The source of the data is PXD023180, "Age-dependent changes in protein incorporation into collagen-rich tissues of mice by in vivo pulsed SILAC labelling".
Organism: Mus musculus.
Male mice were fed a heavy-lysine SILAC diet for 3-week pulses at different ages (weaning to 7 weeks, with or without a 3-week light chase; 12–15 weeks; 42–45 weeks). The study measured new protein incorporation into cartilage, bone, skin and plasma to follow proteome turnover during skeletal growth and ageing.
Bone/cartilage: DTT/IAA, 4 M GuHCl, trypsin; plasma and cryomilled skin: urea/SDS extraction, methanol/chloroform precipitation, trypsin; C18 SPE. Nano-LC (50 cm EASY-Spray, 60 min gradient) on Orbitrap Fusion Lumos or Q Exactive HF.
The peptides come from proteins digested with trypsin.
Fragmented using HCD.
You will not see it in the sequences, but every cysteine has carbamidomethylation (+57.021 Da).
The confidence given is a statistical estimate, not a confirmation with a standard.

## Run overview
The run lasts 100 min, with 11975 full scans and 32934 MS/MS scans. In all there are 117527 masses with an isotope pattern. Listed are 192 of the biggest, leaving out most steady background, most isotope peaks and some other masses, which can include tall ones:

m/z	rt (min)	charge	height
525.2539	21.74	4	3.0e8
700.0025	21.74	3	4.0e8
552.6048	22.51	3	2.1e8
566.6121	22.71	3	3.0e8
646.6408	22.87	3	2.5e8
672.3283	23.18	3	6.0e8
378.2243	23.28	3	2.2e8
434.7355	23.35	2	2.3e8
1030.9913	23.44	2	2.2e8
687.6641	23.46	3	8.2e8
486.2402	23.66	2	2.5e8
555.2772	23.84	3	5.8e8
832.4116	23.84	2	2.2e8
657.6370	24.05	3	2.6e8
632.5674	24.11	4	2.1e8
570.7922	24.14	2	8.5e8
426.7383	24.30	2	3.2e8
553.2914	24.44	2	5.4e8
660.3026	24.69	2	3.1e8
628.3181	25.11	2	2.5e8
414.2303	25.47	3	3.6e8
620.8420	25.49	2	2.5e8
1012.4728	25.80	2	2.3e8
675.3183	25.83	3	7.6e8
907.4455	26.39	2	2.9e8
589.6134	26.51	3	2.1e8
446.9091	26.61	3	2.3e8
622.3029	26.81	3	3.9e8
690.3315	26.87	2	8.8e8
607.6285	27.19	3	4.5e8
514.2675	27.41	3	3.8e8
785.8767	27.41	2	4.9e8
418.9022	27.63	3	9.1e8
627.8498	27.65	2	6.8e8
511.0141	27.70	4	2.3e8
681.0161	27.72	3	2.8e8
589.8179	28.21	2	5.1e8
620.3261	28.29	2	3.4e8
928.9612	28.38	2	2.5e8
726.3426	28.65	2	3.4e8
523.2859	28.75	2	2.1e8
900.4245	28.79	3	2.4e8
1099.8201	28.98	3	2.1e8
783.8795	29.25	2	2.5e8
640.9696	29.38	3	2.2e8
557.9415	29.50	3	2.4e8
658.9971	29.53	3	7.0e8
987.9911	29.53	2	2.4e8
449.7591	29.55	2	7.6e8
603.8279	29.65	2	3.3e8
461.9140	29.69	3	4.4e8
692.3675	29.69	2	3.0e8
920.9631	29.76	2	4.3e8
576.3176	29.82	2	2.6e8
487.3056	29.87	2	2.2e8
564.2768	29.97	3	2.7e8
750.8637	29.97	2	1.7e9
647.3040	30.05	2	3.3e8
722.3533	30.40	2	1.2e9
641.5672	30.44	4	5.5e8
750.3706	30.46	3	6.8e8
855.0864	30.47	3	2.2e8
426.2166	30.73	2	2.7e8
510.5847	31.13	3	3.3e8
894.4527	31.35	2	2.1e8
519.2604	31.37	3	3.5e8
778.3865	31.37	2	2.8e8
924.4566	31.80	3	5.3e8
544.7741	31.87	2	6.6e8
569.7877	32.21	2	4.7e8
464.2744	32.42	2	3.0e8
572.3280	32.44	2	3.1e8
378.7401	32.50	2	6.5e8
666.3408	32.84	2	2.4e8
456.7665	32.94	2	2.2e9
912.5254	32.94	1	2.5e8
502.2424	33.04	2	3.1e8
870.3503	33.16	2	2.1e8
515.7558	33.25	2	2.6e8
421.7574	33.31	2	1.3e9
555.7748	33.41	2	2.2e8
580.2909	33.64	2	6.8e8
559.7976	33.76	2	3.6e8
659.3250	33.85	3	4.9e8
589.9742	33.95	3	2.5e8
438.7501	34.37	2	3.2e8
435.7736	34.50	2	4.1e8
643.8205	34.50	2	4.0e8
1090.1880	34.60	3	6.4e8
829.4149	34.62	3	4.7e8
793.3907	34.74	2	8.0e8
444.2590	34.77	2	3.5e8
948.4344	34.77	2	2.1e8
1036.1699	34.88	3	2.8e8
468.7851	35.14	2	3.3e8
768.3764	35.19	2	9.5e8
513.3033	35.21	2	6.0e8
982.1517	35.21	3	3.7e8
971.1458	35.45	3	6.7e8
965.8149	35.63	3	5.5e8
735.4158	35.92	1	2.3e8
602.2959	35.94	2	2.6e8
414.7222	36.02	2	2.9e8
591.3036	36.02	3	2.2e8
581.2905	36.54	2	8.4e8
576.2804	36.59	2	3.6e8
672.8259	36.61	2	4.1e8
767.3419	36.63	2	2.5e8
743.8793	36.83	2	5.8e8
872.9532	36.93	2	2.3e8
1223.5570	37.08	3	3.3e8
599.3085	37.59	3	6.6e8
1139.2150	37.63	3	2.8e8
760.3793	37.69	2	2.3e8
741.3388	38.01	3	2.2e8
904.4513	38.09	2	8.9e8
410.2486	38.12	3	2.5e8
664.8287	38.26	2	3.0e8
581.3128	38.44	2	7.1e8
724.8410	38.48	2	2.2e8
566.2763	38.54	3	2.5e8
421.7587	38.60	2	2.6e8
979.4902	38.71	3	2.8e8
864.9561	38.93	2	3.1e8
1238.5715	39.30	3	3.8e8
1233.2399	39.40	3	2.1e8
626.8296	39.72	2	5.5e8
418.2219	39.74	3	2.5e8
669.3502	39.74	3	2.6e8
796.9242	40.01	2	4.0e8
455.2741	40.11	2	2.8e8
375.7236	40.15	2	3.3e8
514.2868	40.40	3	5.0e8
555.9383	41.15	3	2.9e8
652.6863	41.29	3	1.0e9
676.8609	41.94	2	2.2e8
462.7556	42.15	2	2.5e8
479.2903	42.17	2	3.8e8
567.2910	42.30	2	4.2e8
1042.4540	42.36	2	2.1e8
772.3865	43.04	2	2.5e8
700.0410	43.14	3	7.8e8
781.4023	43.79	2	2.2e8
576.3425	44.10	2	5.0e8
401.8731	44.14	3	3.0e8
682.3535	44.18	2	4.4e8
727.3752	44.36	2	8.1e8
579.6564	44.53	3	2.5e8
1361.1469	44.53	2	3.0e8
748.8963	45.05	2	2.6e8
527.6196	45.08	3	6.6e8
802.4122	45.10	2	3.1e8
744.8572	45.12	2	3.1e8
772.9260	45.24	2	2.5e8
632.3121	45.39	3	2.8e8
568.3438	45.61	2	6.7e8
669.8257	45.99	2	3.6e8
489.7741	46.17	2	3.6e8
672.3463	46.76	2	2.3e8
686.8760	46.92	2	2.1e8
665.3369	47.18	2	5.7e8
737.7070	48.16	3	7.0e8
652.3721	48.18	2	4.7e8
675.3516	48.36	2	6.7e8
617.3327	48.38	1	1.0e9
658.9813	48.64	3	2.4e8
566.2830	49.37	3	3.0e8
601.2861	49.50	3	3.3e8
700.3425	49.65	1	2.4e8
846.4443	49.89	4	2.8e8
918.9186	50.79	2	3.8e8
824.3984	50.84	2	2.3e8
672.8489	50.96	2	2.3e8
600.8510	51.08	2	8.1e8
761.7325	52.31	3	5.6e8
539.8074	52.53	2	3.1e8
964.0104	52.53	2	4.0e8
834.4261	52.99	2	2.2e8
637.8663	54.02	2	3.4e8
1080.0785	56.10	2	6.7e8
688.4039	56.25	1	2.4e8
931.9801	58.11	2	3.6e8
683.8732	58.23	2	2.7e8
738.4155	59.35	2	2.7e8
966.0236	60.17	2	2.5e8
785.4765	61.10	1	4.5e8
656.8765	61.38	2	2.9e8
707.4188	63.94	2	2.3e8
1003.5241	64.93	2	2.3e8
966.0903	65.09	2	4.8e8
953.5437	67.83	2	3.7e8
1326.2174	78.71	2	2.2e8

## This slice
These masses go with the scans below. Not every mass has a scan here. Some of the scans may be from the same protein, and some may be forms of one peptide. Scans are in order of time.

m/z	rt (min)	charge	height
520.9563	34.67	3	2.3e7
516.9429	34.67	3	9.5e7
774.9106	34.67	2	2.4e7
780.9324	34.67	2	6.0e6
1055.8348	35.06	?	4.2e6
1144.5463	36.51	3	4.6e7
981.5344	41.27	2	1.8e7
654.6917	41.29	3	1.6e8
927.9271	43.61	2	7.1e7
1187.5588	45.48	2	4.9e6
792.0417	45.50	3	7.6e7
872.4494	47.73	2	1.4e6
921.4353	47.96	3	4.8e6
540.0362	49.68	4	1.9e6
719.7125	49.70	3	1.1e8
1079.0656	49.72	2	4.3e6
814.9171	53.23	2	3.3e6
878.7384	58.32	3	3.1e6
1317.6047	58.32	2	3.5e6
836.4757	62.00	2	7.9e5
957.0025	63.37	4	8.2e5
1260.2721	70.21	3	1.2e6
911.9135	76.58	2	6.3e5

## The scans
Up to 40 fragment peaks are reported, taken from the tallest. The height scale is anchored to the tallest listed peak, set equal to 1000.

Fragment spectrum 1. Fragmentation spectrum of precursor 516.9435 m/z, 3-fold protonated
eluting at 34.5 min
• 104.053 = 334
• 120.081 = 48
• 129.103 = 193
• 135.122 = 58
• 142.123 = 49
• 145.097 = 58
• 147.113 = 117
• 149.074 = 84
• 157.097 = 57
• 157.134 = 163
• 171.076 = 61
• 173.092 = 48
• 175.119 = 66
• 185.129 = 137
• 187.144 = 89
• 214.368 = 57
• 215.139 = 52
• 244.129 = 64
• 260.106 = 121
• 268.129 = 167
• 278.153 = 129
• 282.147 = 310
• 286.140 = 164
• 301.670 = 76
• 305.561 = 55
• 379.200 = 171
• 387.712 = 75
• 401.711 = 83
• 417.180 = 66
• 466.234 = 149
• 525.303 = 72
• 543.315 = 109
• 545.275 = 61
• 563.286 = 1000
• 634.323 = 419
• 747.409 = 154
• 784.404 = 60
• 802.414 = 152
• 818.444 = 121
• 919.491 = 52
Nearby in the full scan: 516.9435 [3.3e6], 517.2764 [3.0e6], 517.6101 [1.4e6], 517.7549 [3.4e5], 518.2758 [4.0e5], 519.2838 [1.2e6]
Assignments: 147.113 y1 +K | 278.153 y2 +M | 379.200 y3 +T | 466.234 y4 +S | 563.286 y5 +P | 282.147 y5(2+) | 634.323 y6 +A | 747.409 y7 +L | 818.444 y8 +A | 919.491 y9 +T | 260.106 b2 +MQ | 802.414 b7 | 401.711 b7(2+) | 129.103 y1-H2O | 545.275 y5-H2O | 784.404 b7-H2O | 145.097 int. TA-CO | 157.134 int. AL-CO | 173.092 int. TA | 185.129 int. AL | 187.144 int. IT-CO | 215.139 int. IT | 268.129 int. PST-H2O | 286.140 int. PST | 417.180 int. PSTM | 104.053 M immonium
Best hit: MQKEITALAPSTMK [0.99]

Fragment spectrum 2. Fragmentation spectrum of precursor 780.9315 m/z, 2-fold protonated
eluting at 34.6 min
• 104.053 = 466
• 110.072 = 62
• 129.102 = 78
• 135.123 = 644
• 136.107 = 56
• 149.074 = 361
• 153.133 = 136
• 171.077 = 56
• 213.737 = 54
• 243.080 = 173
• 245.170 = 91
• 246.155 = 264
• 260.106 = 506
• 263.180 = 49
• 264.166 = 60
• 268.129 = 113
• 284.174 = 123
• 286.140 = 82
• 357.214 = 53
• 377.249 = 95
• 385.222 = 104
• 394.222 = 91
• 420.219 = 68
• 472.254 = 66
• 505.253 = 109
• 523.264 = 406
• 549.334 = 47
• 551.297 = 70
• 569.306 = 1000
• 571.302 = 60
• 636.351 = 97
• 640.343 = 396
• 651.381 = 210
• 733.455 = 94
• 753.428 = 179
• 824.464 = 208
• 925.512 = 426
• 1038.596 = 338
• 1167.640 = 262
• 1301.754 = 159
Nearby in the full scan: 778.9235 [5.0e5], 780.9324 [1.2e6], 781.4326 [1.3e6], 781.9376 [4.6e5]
Assignments: 153.133 y1 +K(+6) | 284.174 y2 +M | 385.222 y3 +T | 472.254 y4 +S | 569.306 y5 +P | 640.343 y6 +A | 753.428 y7 +L | 824.464 y8 +A | 925.512 y9 +T | 1038.596 y10 +I | 1167.640 y11 +E | 1301.754 y12 +K(+6) | 651.381 y12(2+) | 260.106 b2 +MQ | 394.222 b3 +K(+6) | 523.264 b4 +E | 636.351 b5 +I | 135.123 y1-H2O | 136.107 y1-NH3 | 551.297 y5-H2O | 243.080 b2-NH3 | 505.253 b4-H2O | 246.155 int. K(+6)E-H2O | 263.180 int. QK(+6) | 264.166 int. K(+6)E | 268.129 int. PST-H2O | 286.140 int. PST | 357.214 int. TALA | 377.249 int. K(+6)EI | 104.053 M immonium
Best hit: MQK(+6)EITALAPSTMK(+6) [0.99]

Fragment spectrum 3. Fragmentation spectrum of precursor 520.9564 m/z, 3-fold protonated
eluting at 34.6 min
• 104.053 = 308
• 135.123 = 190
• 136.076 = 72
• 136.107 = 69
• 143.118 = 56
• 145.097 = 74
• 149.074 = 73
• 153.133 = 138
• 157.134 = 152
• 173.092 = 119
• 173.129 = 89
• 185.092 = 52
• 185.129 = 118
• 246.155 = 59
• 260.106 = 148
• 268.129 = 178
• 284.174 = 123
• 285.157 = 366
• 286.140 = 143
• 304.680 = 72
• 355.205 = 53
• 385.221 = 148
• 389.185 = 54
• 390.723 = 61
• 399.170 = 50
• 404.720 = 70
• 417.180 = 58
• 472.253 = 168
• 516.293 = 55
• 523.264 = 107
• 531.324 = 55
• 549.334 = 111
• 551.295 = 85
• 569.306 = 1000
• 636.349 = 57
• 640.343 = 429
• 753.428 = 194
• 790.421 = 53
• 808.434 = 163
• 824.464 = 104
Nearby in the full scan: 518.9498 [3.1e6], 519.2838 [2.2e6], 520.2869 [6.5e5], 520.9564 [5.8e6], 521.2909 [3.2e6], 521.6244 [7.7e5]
The same neutral mass as scan 2, in a different charge state and at about the same time. Shared peaks include that scan's y1, y2, y3, y4, y5, y6, y7 and y8.
Assignments: 153.133 y1 +K(+6) | 284.174 y2 +M | 385.221 y3 +T | 472.253 y4 +S | 569.306 y5 +P | 285.157 y5(2+) | 640.343 y6 +A | 753.428 y7 +L | 824.464 y8 +A | 260.106 b2 +MQ | 523.264 b4 +K(+6)E | 636.349 b5 +I | 808.434 b7 +TA | 404.720 b7(2+) | 135.123 y1-H2O | 136.107 y1-NH3 | 551.295 y5-H2O | 790.421 b7-H2O | 145.097 int. TA-CO | 157.134 int. AL-CO | 173.092 int. TA | 185.092 int. PS | 185.129 int. AL | 268.129 int. PST-H2O | 286.140 int. PST | 417.180 int. PSTM | 104.053 M immonium
Best hit: MQK(+6)EITALAPSTMK(+6) [0.99]

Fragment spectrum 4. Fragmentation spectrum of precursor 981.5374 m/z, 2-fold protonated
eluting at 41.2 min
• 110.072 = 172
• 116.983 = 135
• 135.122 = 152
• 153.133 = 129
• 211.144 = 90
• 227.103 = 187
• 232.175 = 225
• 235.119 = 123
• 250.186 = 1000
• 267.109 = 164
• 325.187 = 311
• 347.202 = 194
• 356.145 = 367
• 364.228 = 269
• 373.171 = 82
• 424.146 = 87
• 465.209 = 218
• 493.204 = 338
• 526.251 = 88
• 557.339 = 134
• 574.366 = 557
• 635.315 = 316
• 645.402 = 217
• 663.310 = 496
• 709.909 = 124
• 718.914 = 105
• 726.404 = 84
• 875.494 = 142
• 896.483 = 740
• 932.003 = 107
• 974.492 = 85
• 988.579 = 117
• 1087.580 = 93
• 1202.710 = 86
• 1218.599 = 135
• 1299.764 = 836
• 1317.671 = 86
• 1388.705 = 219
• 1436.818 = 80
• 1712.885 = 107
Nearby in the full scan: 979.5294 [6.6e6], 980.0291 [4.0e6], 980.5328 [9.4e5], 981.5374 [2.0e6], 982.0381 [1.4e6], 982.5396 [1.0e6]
Assignments: 153.133 y1 +K(+6) | 250.186 y2 +P | 364.228 y3 +N | 574.366 y5 +PL | 645.402 y6 +A | 875.494 y8 +TE | 988.579 y9 +L | 1202.710 y11 +TL | 1299.764 y12 +P | 1436.818 y13 +H | 718.914 y13(2+) | 896.483 y16(2+) +PEE | 932.003 y17(2+) +A | 526.251 b5 | 663.310 b6 +H | 974.492 b9 +PTL | 1087.580 b10 +L | 1317.671 b12 +TE | 1388.705 b13 +A | 1712.885 b16 +PLN | 135.122 y1-H2O | 232.175 y2-H2O | 347.202 y3-NH3 | 557.339 y5-NH3 | 709.909 y13-H2O(2+) | 635.315 a6 | 211.144 int. PL | 227.103 int. PE | 235.119 int. HP | 267.109 int. EH | 325.187 int. PLN | 356.145 int. PEE | 465.209 int. EHPT | 493.204 int. PEEH | 110.072 H immonium
Best hit: VAPEEHPTLLTEAPLNPK(+6) [0.99]

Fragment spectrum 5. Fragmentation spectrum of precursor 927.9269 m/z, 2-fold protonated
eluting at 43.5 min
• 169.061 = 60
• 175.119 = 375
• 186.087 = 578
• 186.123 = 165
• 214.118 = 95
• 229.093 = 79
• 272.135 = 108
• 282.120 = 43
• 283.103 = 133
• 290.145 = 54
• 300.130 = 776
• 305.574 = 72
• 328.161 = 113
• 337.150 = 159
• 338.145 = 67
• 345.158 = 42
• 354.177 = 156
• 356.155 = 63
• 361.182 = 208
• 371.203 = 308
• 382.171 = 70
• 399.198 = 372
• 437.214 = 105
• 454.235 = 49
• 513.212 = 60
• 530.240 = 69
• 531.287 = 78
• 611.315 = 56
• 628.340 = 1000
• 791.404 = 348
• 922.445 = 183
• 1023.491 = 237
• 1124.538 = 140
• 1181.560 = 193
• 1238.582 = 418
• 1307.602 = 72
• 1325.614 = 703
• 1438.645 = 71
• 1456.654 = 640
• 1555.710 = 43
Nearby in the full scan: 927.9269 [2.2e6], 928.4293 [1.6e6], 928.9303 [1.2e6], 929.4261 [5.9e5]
Assignments: 175.119 y1 +R | 290.145 y2 +D | 361.182 y3 +A | 531.287 y5 +GI | 628.340 y6 +P | 791.404 y7 +Y | 922.445 y8 +M | 1023.491 y9 +T | 1124.538 y10 +T | 1181.560 y11 +G | 1238.582 y12 +G | 1325.614 y13 +S | 1456.654 y14 +M | 1555.710 y15 +V | 186.087 b2 +AN | 300.130 b3 +N | 399.198 b4 +V | 530.240 b5 +M | 611.315 y6-NH3 | 1307.602 y13-H2O | 1438.645 y14-H2O | 169.061 b2-NH3 | 282.120 b3-H2O | 283.103 b3-NH3 | 382.171 b4-NH3 | 513.212 b5-NH3 | 272.135 a3 | 371.203 a4 | 186.123 int. NV-CO | 214.118 int. NV | 229.093 int. NN | 328.161 int. NNV | 345.158 int. NVM
Best hit: ANNVMSGGTTMYPGIADR [0.99]

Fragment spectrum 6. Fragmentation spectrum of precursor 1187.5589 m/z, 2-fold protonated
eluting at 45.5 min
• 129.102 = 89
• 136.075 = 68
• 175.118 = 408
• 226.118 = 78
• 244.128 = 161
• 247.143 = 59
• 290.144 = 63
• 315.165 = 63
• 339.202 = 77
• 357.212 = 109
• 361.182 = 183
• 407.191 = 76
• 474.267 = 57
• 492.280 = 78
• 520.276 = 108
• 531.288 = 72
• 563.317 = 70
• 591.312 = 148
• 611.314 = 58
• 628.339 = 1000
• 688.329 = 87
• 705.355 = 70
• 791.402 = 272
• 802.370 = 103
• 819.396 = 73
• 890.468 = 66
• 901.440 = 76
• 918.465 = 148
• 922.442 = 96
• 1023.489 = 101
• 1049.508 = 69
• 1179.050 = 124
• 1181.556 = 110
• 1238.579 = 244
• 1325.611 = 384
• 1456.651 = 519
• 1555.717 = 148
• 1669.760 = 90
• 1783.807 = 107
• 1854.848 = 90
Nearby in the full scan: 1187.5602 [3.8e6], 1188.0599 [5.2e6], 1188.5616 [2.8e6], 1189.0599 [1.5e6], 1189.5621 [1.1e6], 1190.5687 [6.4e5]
Relative to scan 5, the neutral mass is about 519.26 Da heavier. The peaks in common include scan 5's y7, y8, y9, y11, y12, y13, y14 and y15. Moved by the same mass: scan 5's b2 to 705.355 (b6 here), b3 to 819.396 (b7 here), b4 to 918.465 (b8 here), b5 to 1049.508 (b9 here).
Assignments: 175.118 y1 +R | 290.144 y2 +D | 361.182 y3 +A | 474.267 y4 +I | 531.288 y5 +G | 628.339 y6 +P | 791.402 y7 +Y | 922.442 y8 +M | 1023.489 y9 +T | 1181.556 y11 +GT | 1238.579 y12 +G | 1325.611 y13 +S | 1456.651 y14 +M | 1555.717 y15 +V | 1669.760 y16 +N | 1783.807 y17 +N | 1854.848 y18 +A | 244.128 b2 +KD | 357.212 b3 +L | 520.276 b4 +Y | 591.312 b5 +A | 705.355 b6 +N | 819.396 b7 +N | 918.465 b8 +V | 1049.508 b9 +M | 611.314 y6-NH3 | 226.118 b2-H2O | 339.202 b3-H2O | 688.329 b6-NH3 | 802.370 b7-NH3 | 901.440 b8-NH3 | 492.280 a4 | 563.317 a5 | 890.468 a8 | 1179.050 prec-NH3(2+) | 136.075 Y immonium
Best hit: KDLYANNVMSGGTTMYPGIADR [0.99]

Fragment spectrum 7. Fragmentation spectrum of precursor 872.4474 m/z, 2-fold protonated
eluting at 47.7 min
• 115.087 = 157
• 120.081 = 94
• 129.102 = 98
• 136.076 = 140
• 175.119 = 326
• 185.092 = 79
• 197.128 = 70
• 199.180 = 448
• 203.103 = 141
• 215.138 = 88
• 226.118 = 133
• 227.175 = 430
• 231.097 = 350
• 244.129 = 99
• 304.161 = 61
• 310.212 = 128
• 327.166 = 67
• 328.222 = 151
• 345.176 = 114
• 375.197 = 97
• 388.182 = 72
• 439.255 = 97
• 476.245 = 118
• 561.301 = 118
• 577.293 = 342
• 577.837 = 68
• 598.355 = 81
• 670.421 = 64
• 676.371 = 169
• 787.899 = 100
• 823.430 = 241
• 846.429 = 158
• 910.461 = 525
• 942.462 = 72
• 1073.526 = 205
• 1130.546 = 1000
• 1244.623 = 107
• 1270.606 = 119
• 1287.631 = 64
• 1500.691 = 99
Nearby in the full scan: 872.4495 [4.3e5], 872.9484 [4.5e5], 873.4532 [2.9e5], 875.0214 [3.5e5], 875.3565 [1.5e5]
Assignments: 175.119 y1 +R | 304.161 y2 +E | 375.197 y3 +A | 476.245 y4 +T | 577.293 y5 +T | 823.430 y7 +FV | 910.461 y8 +S | 1073.526 y9 +Y | 1130.546 y10 +G | 1287.631 y11 +R(cit) | 227.175 b2 +IL | 328.222 b3 +T | 1270.606 y11-NH3 | 1500.691 y13-NH3 | 310.212 b3-H2O | 439.255 b4-H2O | 199.180 a2 | 185.092 int. TT-H2O | 197.128 int. LT-H2O | 203.103 int. TT | 215.138 int. LT | 231.097 int. TE | 388.182 int. TER(cit) | 120.081 F immonium | 136.076 Y immonium
Best hit: ILTER(cit)GYSFVTTAER [0.90]

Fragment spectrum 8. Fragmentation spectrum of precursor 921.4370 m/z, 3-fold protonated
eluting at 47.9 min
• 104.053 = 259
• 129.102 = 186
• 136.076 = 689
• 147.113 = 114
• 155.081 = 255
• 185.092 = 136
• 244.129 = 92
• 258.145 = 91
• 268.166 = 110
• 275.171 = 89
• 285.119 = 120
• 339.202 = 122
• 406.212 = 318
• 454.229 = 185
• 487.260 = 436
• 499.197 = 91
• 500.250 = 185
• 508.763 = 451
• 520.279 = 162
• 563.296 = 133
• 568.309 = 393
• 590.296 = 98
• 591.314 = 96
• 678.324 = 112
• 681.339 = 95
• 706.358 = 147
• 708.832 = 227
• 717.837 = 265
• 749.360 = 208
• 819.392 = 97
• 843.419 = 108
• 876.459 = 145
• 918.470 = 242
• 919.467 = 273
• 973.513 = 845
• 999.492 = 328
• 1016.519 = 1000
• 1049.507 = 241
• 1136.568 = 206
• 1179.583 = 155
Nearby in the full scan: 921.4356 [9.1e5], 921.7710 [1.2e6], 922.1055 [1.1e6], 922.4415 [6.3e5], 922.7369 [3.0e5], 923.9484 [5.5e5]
Compared with scan 6, this peptide measures about 388.19 Da heavier. Shared peaks include that scan's b2, b4, b5, b7, b8 and b9. Shifted by that mass: that scan's y1 to 563.296 (y4 here), y2 to 678.324 (y5 here), y3 to 749.360 (y6 here), y5 to 919.467 (y8 here), y6 to 1016.519 (y9 here).
Assignments: 147.113 y1 +K | 275.171 y2 +Q | 406.212 y3 +M | 563.296 y4 +R(cit) | 678.324 y5 +D | 749.360 y6 +A | 919.467 y8 +GI | 1016.519 y9 +P | 508.763 y9(2+) | 1179.583 y10 +Y | 590.296 y10(2+) | 244.129 b2 +KD | 520.279 b4 +LY | 591.314 b5 +A | 819.392 b7 +NN | 918.470 b8 +V | 1049.507 b9 +M | 129.102 y1-H2O | 258.145 y2-NH3 | 999.492 y9-NH3 | 500.250 y9-NH3(2+) | 339.202 b3-H2O | 717.837 b14-H2O(2+) | 155.081 int. PG | 268.166 int. PGI | 454.229 int. PGIAD | 104.053 M immonium | 136.076 Y immonium
Best hit: KDLYANNVMSGGTTMYPGIADR(cit)MQK [0.90]

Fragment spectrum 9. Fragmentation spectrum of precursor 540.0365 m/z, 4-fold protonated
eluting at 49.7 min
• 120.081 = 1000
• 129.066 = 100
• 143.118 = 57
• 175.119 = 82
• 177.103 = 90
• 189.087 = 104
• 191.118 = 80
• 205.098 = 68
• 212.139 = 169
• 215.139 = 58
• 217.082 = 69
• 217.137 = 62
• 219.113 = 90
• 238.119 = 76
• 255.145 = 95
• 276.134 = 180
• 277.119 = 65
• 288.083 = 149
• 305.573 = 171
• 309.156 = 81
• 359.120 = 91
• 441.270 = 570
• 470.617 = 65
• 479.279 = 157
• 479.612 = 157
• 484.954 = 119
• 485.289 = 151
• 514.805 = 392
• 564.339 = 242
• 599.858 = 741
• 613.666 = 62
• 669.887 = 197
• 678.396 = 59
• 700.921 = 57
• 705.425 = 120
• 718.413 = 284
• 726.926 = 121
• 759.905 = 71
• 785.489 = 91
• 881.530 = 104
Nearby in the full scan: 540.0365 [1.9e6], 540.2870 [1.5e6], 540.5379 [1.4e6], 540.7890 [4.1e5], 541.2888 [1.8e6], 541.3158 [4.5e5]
Assignments: 175.119 y1 +R | 881.530 y8 | 441.270 y8(2+) | 514.805 y9(2+) +F | 564.339 y10(2+) +V | 599.858 y11(2+) +A | 678.396 y12(2+) +R(cit) | 726.926 y13(2+) +P | 484.954 y13(3+) | 129.066 b2 +AG | 276.134 b3 +F | 255.145 y2-NH3 | 669.887 y12-NH3(2+) | 718.413 y13-NH3(2+) | 177.103 int. GF-CO | 191.118 int. FA-CO | 205.098 int. GF | 219.113 int. FA | 288.083 int. GDD | 359.120 int. AGDD | 120.081 F immonium | 485.289 y13(3+) iso1
Best hit: AGFAGDDAPR(cit)AVFPSIVGRPR [0.90]

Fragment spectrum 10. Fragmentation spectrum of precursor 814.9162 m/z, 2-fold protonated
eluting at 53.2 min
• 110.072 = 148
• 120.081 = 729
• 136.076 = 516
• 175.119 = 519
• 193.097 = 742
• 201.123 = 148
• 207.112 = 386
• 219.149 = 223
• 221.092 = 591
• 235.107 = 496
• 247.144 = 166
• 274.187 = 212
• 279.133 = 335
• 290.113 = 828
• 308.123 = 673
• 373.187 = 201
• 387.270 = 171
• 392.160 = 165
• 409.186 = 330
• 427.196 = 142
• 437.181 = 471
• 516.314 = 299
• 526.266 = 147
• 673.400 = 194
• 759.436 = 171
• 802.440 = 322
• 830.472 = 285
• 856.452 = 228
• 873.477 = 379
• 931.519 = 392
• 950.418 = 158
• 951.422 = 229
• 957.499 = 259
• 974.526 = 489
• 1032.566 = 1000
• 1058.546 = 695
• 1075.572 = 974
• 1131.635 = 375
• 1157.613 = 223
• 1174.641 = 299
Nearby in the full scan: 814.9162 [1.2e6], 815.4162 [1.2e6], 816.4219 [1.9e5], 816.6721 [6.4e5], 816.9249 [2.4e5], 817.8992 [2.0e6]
Assignments: 175.119 y1 +R | 274.187 y2 +V | 387.270 y3 +I | 516.314 y4 +E | 673.400 y5 +R(cit) | 802.440 y6 +E | 873.477 y7 +A | 974.526 y8 +T | 1075.572 y9 +T | 1174.641 y10 +V | 221.092 b2 +GY | 308.123 b3 +S | 856.452 y7-NH3 | 957.499 y8-NH3 | 1058.546 y9-NH3 | 1157.613 y10-NH3 | 290.113 b3-H2O | 437.181 b4-H2O | 193.097 a2 | 201.123 int. VT | 207.112 int. SF-CO | 219.149 int. FV-CO | 235.107 int. SF | 247.144 int. FV | 120.081 F immonium | 136.076 Y immonium
Best hit: GYSFVTTAER(cit)EIVR [0.90]

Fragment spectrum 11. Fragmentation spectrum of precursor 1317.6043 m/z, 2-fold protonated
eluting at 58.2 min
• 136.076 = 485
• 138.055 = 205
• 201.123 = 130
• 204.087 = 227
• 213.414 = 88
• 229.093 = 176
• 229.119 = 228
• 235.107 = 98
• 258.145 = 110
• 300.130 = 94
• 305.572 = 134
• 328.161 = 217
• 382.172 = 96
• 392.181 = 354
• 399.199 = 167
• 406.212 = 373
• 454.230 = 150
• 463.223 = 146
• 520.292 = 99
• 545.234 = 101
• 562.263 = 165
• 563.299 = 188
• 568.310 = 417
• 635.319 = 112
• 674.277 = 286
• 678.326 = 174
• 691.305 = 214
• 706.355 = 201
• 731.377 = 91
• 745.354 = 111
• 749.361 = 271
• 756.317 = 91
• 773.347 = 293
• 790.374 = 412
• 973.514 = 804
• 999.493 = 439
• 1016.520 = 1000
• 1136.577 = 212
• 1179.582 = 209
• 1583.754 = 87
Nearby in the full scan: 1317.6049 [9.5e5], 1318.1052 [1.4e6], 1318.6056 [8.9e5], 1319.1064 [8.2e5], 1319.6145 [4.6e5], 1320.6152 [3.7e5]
Assignments: 406.212 y3 +MQK | 563.299 y4 +R(cit) | 678.326 y5 +D | 749.361 y6 +A | 1016.520 y9 +PGI | 1179.582 y10 +Y | 229.119 b2 +DL | 392.181 b3 +Y | 463.223 b4 +A | 691.305 b6 +NN | 790.374 b7 +V | 258.145 y2-NH3 | 999.493 y9-NH3 | 674.277 b6-NH3 | 773.347 b7-NH3 | 201.123 a2 | 229.093 int. NN | 235.107 int. YA | 300.130 int. ANN | 328.161 int. NNV | 399.199 int. ANNV | 454.230 int. PGIAD | 136.076 Y immonium
Best hit: DLYANNVMSGGTTMYPGIADR(cit)MQK [0.40]

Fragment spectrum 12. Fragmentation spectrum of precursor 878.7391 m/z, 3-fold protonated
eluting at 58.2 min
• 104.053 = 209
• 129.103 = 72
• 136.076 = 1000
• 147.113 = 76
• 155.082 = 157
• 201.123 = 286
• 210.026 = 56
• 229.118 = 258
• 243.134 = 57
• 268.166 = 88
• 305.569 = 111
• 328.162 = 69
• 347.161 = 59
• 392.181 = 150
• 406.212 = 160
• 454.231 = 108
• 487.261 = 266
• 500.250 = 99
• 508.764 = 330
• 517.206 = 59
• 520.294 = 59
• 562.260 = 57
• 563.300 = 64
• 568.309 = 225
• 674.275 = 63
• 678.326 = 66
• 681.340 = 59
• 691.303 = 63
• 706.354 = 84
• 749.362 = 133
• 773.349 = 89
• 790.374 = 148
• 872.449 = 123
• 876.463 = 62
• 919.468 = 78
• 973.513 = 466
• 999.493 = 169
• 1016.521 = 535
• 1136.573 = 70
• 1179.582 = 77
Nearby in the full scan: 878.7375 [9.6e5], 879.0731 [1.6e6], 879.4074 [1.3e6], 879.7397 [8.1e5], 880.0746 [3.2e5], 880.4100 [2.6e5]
Relative to scan 8, the neutral mass is about 128.09 Da lighter. Recurring here: scan 8's y3, y4, y5, y6, y8, y9, y9(2+) and y10. Shifted by that mass: scan 8's b4 to 392.181 (b3 here), b7 to 691.303 (b6 here), b8 to 790.374 (b7 here).
Assignments: 147.113 y1 +K | 406.212 y3 +MQ | 563.300 y4 +R(cit) | 678.326 y5 +D | 749.362 y6 +A | 919.468 y8 +GI | 1016.521 y9 +P | 508.764 y9(2+) | 1179.582 y10 +Y | 229.118 b2 +DL | 392.181 b3 +Y | 691.303 b6 +ANN | 790.374 b7 +V | 129.103 y1-H2O | 999.493 y9-NH3 | 500.250 y9-NH3(2+) | 674.275 b6-NH3 | 773.349 b7-NH3 | 201.123 a2 | 155.082 int. PG | 268.166 int. PGI | 328.162 int. NNV | 454.231 int. PGIAD | 104.053 M immonium | 136.076 Y immonium
Best hit: DLYANNVMSGGTTMYPGIADR(cit)MQK [0.90]

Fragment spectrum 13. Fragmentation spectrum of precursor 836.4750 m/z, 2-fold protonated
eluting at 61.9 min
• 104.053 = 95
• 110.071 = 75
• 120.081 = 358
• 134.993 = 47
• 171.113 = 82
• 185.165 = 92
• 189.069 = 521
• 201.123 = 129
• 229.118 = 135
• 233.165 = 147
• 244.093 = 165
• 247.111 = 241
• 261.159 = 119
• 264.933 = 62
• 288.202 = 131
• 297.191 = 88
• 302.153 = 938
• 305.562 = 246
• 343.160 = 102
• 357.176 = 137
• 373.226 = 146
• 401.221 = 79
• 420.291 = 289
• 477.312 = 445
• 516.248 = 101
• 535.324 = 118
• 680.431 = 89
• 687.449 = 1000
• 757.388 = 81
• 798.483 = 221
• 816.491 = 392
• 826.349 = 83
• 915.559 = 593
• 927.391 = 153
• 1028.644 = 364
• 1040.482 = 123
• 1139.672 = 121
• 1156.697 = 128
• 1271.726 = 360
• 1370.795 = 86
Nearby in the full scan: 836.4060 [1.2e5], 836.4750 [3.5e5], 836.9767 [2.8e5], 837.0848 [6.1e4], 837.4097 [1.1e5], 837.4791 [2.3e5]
Assignments: 420.291 y4 | 477.312 y5 +G | 687.449 y7 +PL | 816.491 y8 +E | 915.559 y9 +V | 1028.644 y10 +L | 1156.697 y11 +Q | 1271.726 y12 +D | 1370.795 y13 +V | 189.069 b2 +MG | 302.153 b3 +L | 401.221 b4 +V | 516.248 b5 +D | 757.388 b7 +QL | 798.483 y8-H2O | 1139.672 y11-NH3 | 373.226 a4 | 171.113 int. GL | 201.123 int. VE-CO | 229.118 int. VE | 244.093 int. DQ | 343.160 int. VDQ | 357.176 int. DQL | 535.324 int. PLGPGI | 104.053 M immonium
Best hit: MGLVDQLVEPLGPGIK(+6) [0.99]

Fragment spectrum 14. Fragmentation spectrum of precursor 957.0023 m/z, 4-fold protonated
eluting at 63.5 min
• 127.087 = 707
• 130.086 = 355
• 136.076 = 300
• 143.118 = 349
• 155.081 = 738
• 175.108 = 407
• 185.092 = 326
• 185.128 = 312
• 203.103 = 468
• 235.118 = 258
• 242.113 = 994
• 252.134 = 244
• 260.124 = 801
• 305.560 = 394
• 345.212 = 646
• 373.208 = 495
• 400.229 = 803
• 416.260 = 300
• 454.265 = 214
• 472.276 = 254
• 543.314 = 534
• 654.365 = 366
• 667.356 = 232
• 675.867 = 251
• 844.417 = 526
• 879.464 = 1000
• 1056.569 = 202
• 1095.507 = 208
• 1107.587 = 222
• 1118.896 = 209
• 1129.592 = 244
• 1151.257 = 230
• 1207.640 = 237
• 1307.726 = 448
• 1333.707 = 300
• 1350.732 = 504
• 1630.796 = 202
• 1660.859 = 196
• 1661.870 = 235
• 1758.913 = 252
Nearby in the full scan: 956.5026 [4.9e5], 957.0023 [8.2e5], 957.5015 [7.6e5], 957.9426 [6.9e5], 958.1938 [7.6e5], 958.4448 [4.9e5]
Assignments: 416.260 y4 | 203.103 b2 +TT | 260.124 b3 +G | 373.208 b4 +I | 472.276 b5 +V | 185.092 b2-H2O | 242.113 b3-H2O | 454.265 b5-H2O | 1758.913 b18-H2O | 175.108 a2 | 345.212 a4 | 136.076 Y immonium
Best hit: TTGIVLDSGDGVTHNVPIYEGYALPHAIMRLDLAGR via the M+3 peak [0.45] or TTGIVM(ox)DSGDGVTHTVPIYEGYALPHAILRLDLAGR [0.10]
The evidence is split between these peptides.

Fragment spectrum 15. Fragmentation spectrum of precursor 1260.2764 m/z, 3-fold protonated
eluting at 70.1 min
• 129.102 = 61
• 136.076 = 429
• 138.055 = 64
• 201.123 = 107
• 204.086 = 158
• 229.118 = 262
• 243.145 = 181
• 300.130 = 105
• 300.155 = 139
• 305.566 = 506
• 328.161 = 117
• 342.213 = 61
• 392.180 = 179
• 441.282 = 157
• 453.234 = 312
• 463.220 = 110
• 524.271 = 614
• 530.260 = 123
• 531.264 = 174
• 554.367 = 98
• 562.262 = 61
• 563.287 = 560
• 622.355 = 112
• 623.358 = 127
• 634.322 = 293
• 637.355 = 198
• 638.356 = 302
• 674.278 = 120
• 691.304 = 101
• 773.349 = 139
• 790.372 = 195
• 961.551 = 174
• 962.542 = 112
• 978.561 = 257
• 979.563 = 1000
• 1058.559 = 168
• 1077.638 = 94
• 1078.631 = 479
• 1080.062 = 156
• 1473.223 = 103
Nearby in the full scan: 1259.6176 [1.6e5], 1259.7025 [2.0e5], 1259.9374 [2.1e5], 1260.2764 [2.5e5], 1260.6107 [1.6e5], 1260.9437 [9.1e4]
Assignments: 563.287 y5 | 634.322 y6 +A | 1080.062 y20(2+) | 229.118 b2 +DL | 392.180 b3 +Y | 463.220 b4 +A | 691.304 b6 +NN | 790.372 b7 +V | 129.102 y1-H2O | 674.278 b6-NH3 | 773.349 b7-NH3 | 201.123 a2 | 300.130 int. ANN | 300.155 int. IAD | 328.161 int. NNV | 136.076 Y immonium
Best hit: DLYANNVMSGGTTMYPGIADRMQ(deam)KEITALAPSTMK via the M+2 peak [0.55]

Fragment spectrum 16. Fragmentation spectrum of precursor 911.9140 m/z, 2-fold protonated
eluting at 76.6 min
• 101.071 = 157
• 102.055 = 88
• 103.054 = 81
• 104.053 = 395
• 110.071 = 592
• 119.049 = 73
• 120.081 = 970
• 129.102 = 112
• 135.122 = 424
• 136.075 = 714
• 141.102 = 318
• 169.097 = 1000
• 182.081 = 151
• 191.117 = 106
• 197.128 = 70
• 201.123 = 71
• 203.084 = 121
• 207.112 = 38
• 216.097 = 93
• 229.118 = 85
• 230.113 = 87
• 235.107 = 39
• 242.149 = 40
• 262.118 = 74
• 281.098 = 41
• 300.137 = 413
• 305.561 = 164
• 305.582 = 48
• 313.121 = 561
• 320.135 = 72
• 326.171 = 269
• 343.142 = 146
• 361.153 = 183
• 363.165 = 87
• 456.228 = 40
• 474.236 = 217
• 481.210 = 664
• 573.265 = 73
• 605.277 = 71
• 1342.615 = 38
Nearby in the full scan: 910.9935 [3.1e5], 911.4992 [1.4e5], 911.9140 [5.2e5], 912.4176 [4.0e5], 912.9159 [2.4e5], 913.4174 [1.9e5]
Assignments: 182.081 y1 +Y | 313.121 y2 +M | 481.210 y4 +PA | 361.153 b3 +MTQ | 474.236 b4 +I | 605.277 b5 +M | 1342.615 b11 | 343.142 b3-H2O | 456.228 b4-H2O | 141.102 int. PA-CO | 169.097 int. PA | 197.128 int. VP | 203.084 int. AM | 230.113 int. TQ | 242.149 int. QI | 262.118 int. FN | 300.137 int. PAM | 363.165 int. TFN | 101.071 Q immonium | 102.055 E immonium | 104.053 M immonium | 120.081 F immonium | 136.075 Y immonium
Best hit: MTQIMFETFNVPAMY [0.90]

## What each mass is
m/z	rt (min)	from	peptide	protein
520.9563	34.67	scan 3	MQK(+6)EITALAPSTMK(+6)	Acta1 (or a close relative)
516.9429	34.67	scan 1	MQKEITALAPSTMK	Acta1 (or a close relative)
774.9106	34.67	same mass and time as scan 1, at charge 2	MQKEITALAPSTMK	Acta1 (or a close relative)
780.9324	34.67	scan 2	MQK(+6)EITALAPSTMK(+6)	Acta1 (or a close relative)
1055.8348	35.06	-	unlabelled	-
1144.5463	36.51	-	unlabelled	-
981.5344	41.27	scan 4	VAPEEHPTLLTEAPLNPK(+6)	Acta1 (or a close relative)
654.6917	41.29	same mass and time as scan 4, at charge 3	VAPEEHPTLLTEAPLNPK(+6)	Acta1 (or a close relative)
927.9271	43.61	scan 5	ANNVMSGGTTMYPGIADR	Acta1
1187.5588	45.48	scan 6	KDLYANNVMSGGTTMYPGIADR	Acta1
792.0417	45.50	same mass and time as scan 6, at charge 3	KDLYANNVMSGGTTMYPGIADR	Acta1
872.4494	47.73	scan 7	ILTER(cit)GYSFVTTAER	Acta1 (or a close relative)
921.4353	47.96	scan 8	KDLYANNVMSGGTTMYPGIADR(cit)MQK	Acta1
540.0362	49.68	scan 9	AGFAGDDAPR(cit)AVFPSIVGRPR	Acta1 (or a close relative)
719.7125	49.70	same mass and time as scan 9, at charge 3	AGFAGDDAPR(cit)AVFPSIVGRPR	Acta1 (or a close relative)
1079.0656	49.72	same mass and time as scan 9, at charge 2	AGFAGDDAPR(cit)AVFPSIVGRPR	Acta1 (or a close relative)
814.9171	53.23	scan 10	GYSFVTTAER(cit)EIVR	Acta1 (or a close relative)
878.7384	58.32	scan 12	DLYANNVMSGGTTMYPGIADR(cit)MQK	Acta1
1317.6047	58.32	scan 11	DLYANNVMSGGTTMYPGIADR(cit)MQK (only a guess)	Acta1, if the peptide is right
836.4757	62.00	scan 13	MGLVDQLVEPLGPGIK(+6)	Hadha
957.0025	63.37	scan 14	TTGIVLDSGDGVTHNVPIYEGYALPHAIMRLDLAGR via the M+3 peak (only a guess)	Acta1 (or a close relative), if the peptide is right
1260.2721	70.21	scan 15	DLYANNVMSGGTTMYPGIADRMQ(deam)KEITALAPSTMK via the M+2 peak (uncertain)	Acta1, if the peptide is right
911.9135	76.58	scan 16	MTQIMFETFNVPAMY	Acta1 (or a close relative)

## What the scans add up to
- Scans 1, 2, 3, 4, 5, 6, 7, 8, 9, 10, 12 and 16: 10 peptides of Actin, alpha skeletal muscle (Acta1, P68134). These scans cover residues 21-41, 98-115, 121-135, 194-212 and 293-328 of its 377 residues. 6 of the peptides could also come from a close relative. Scans 11, 14 and 15 may belong here too.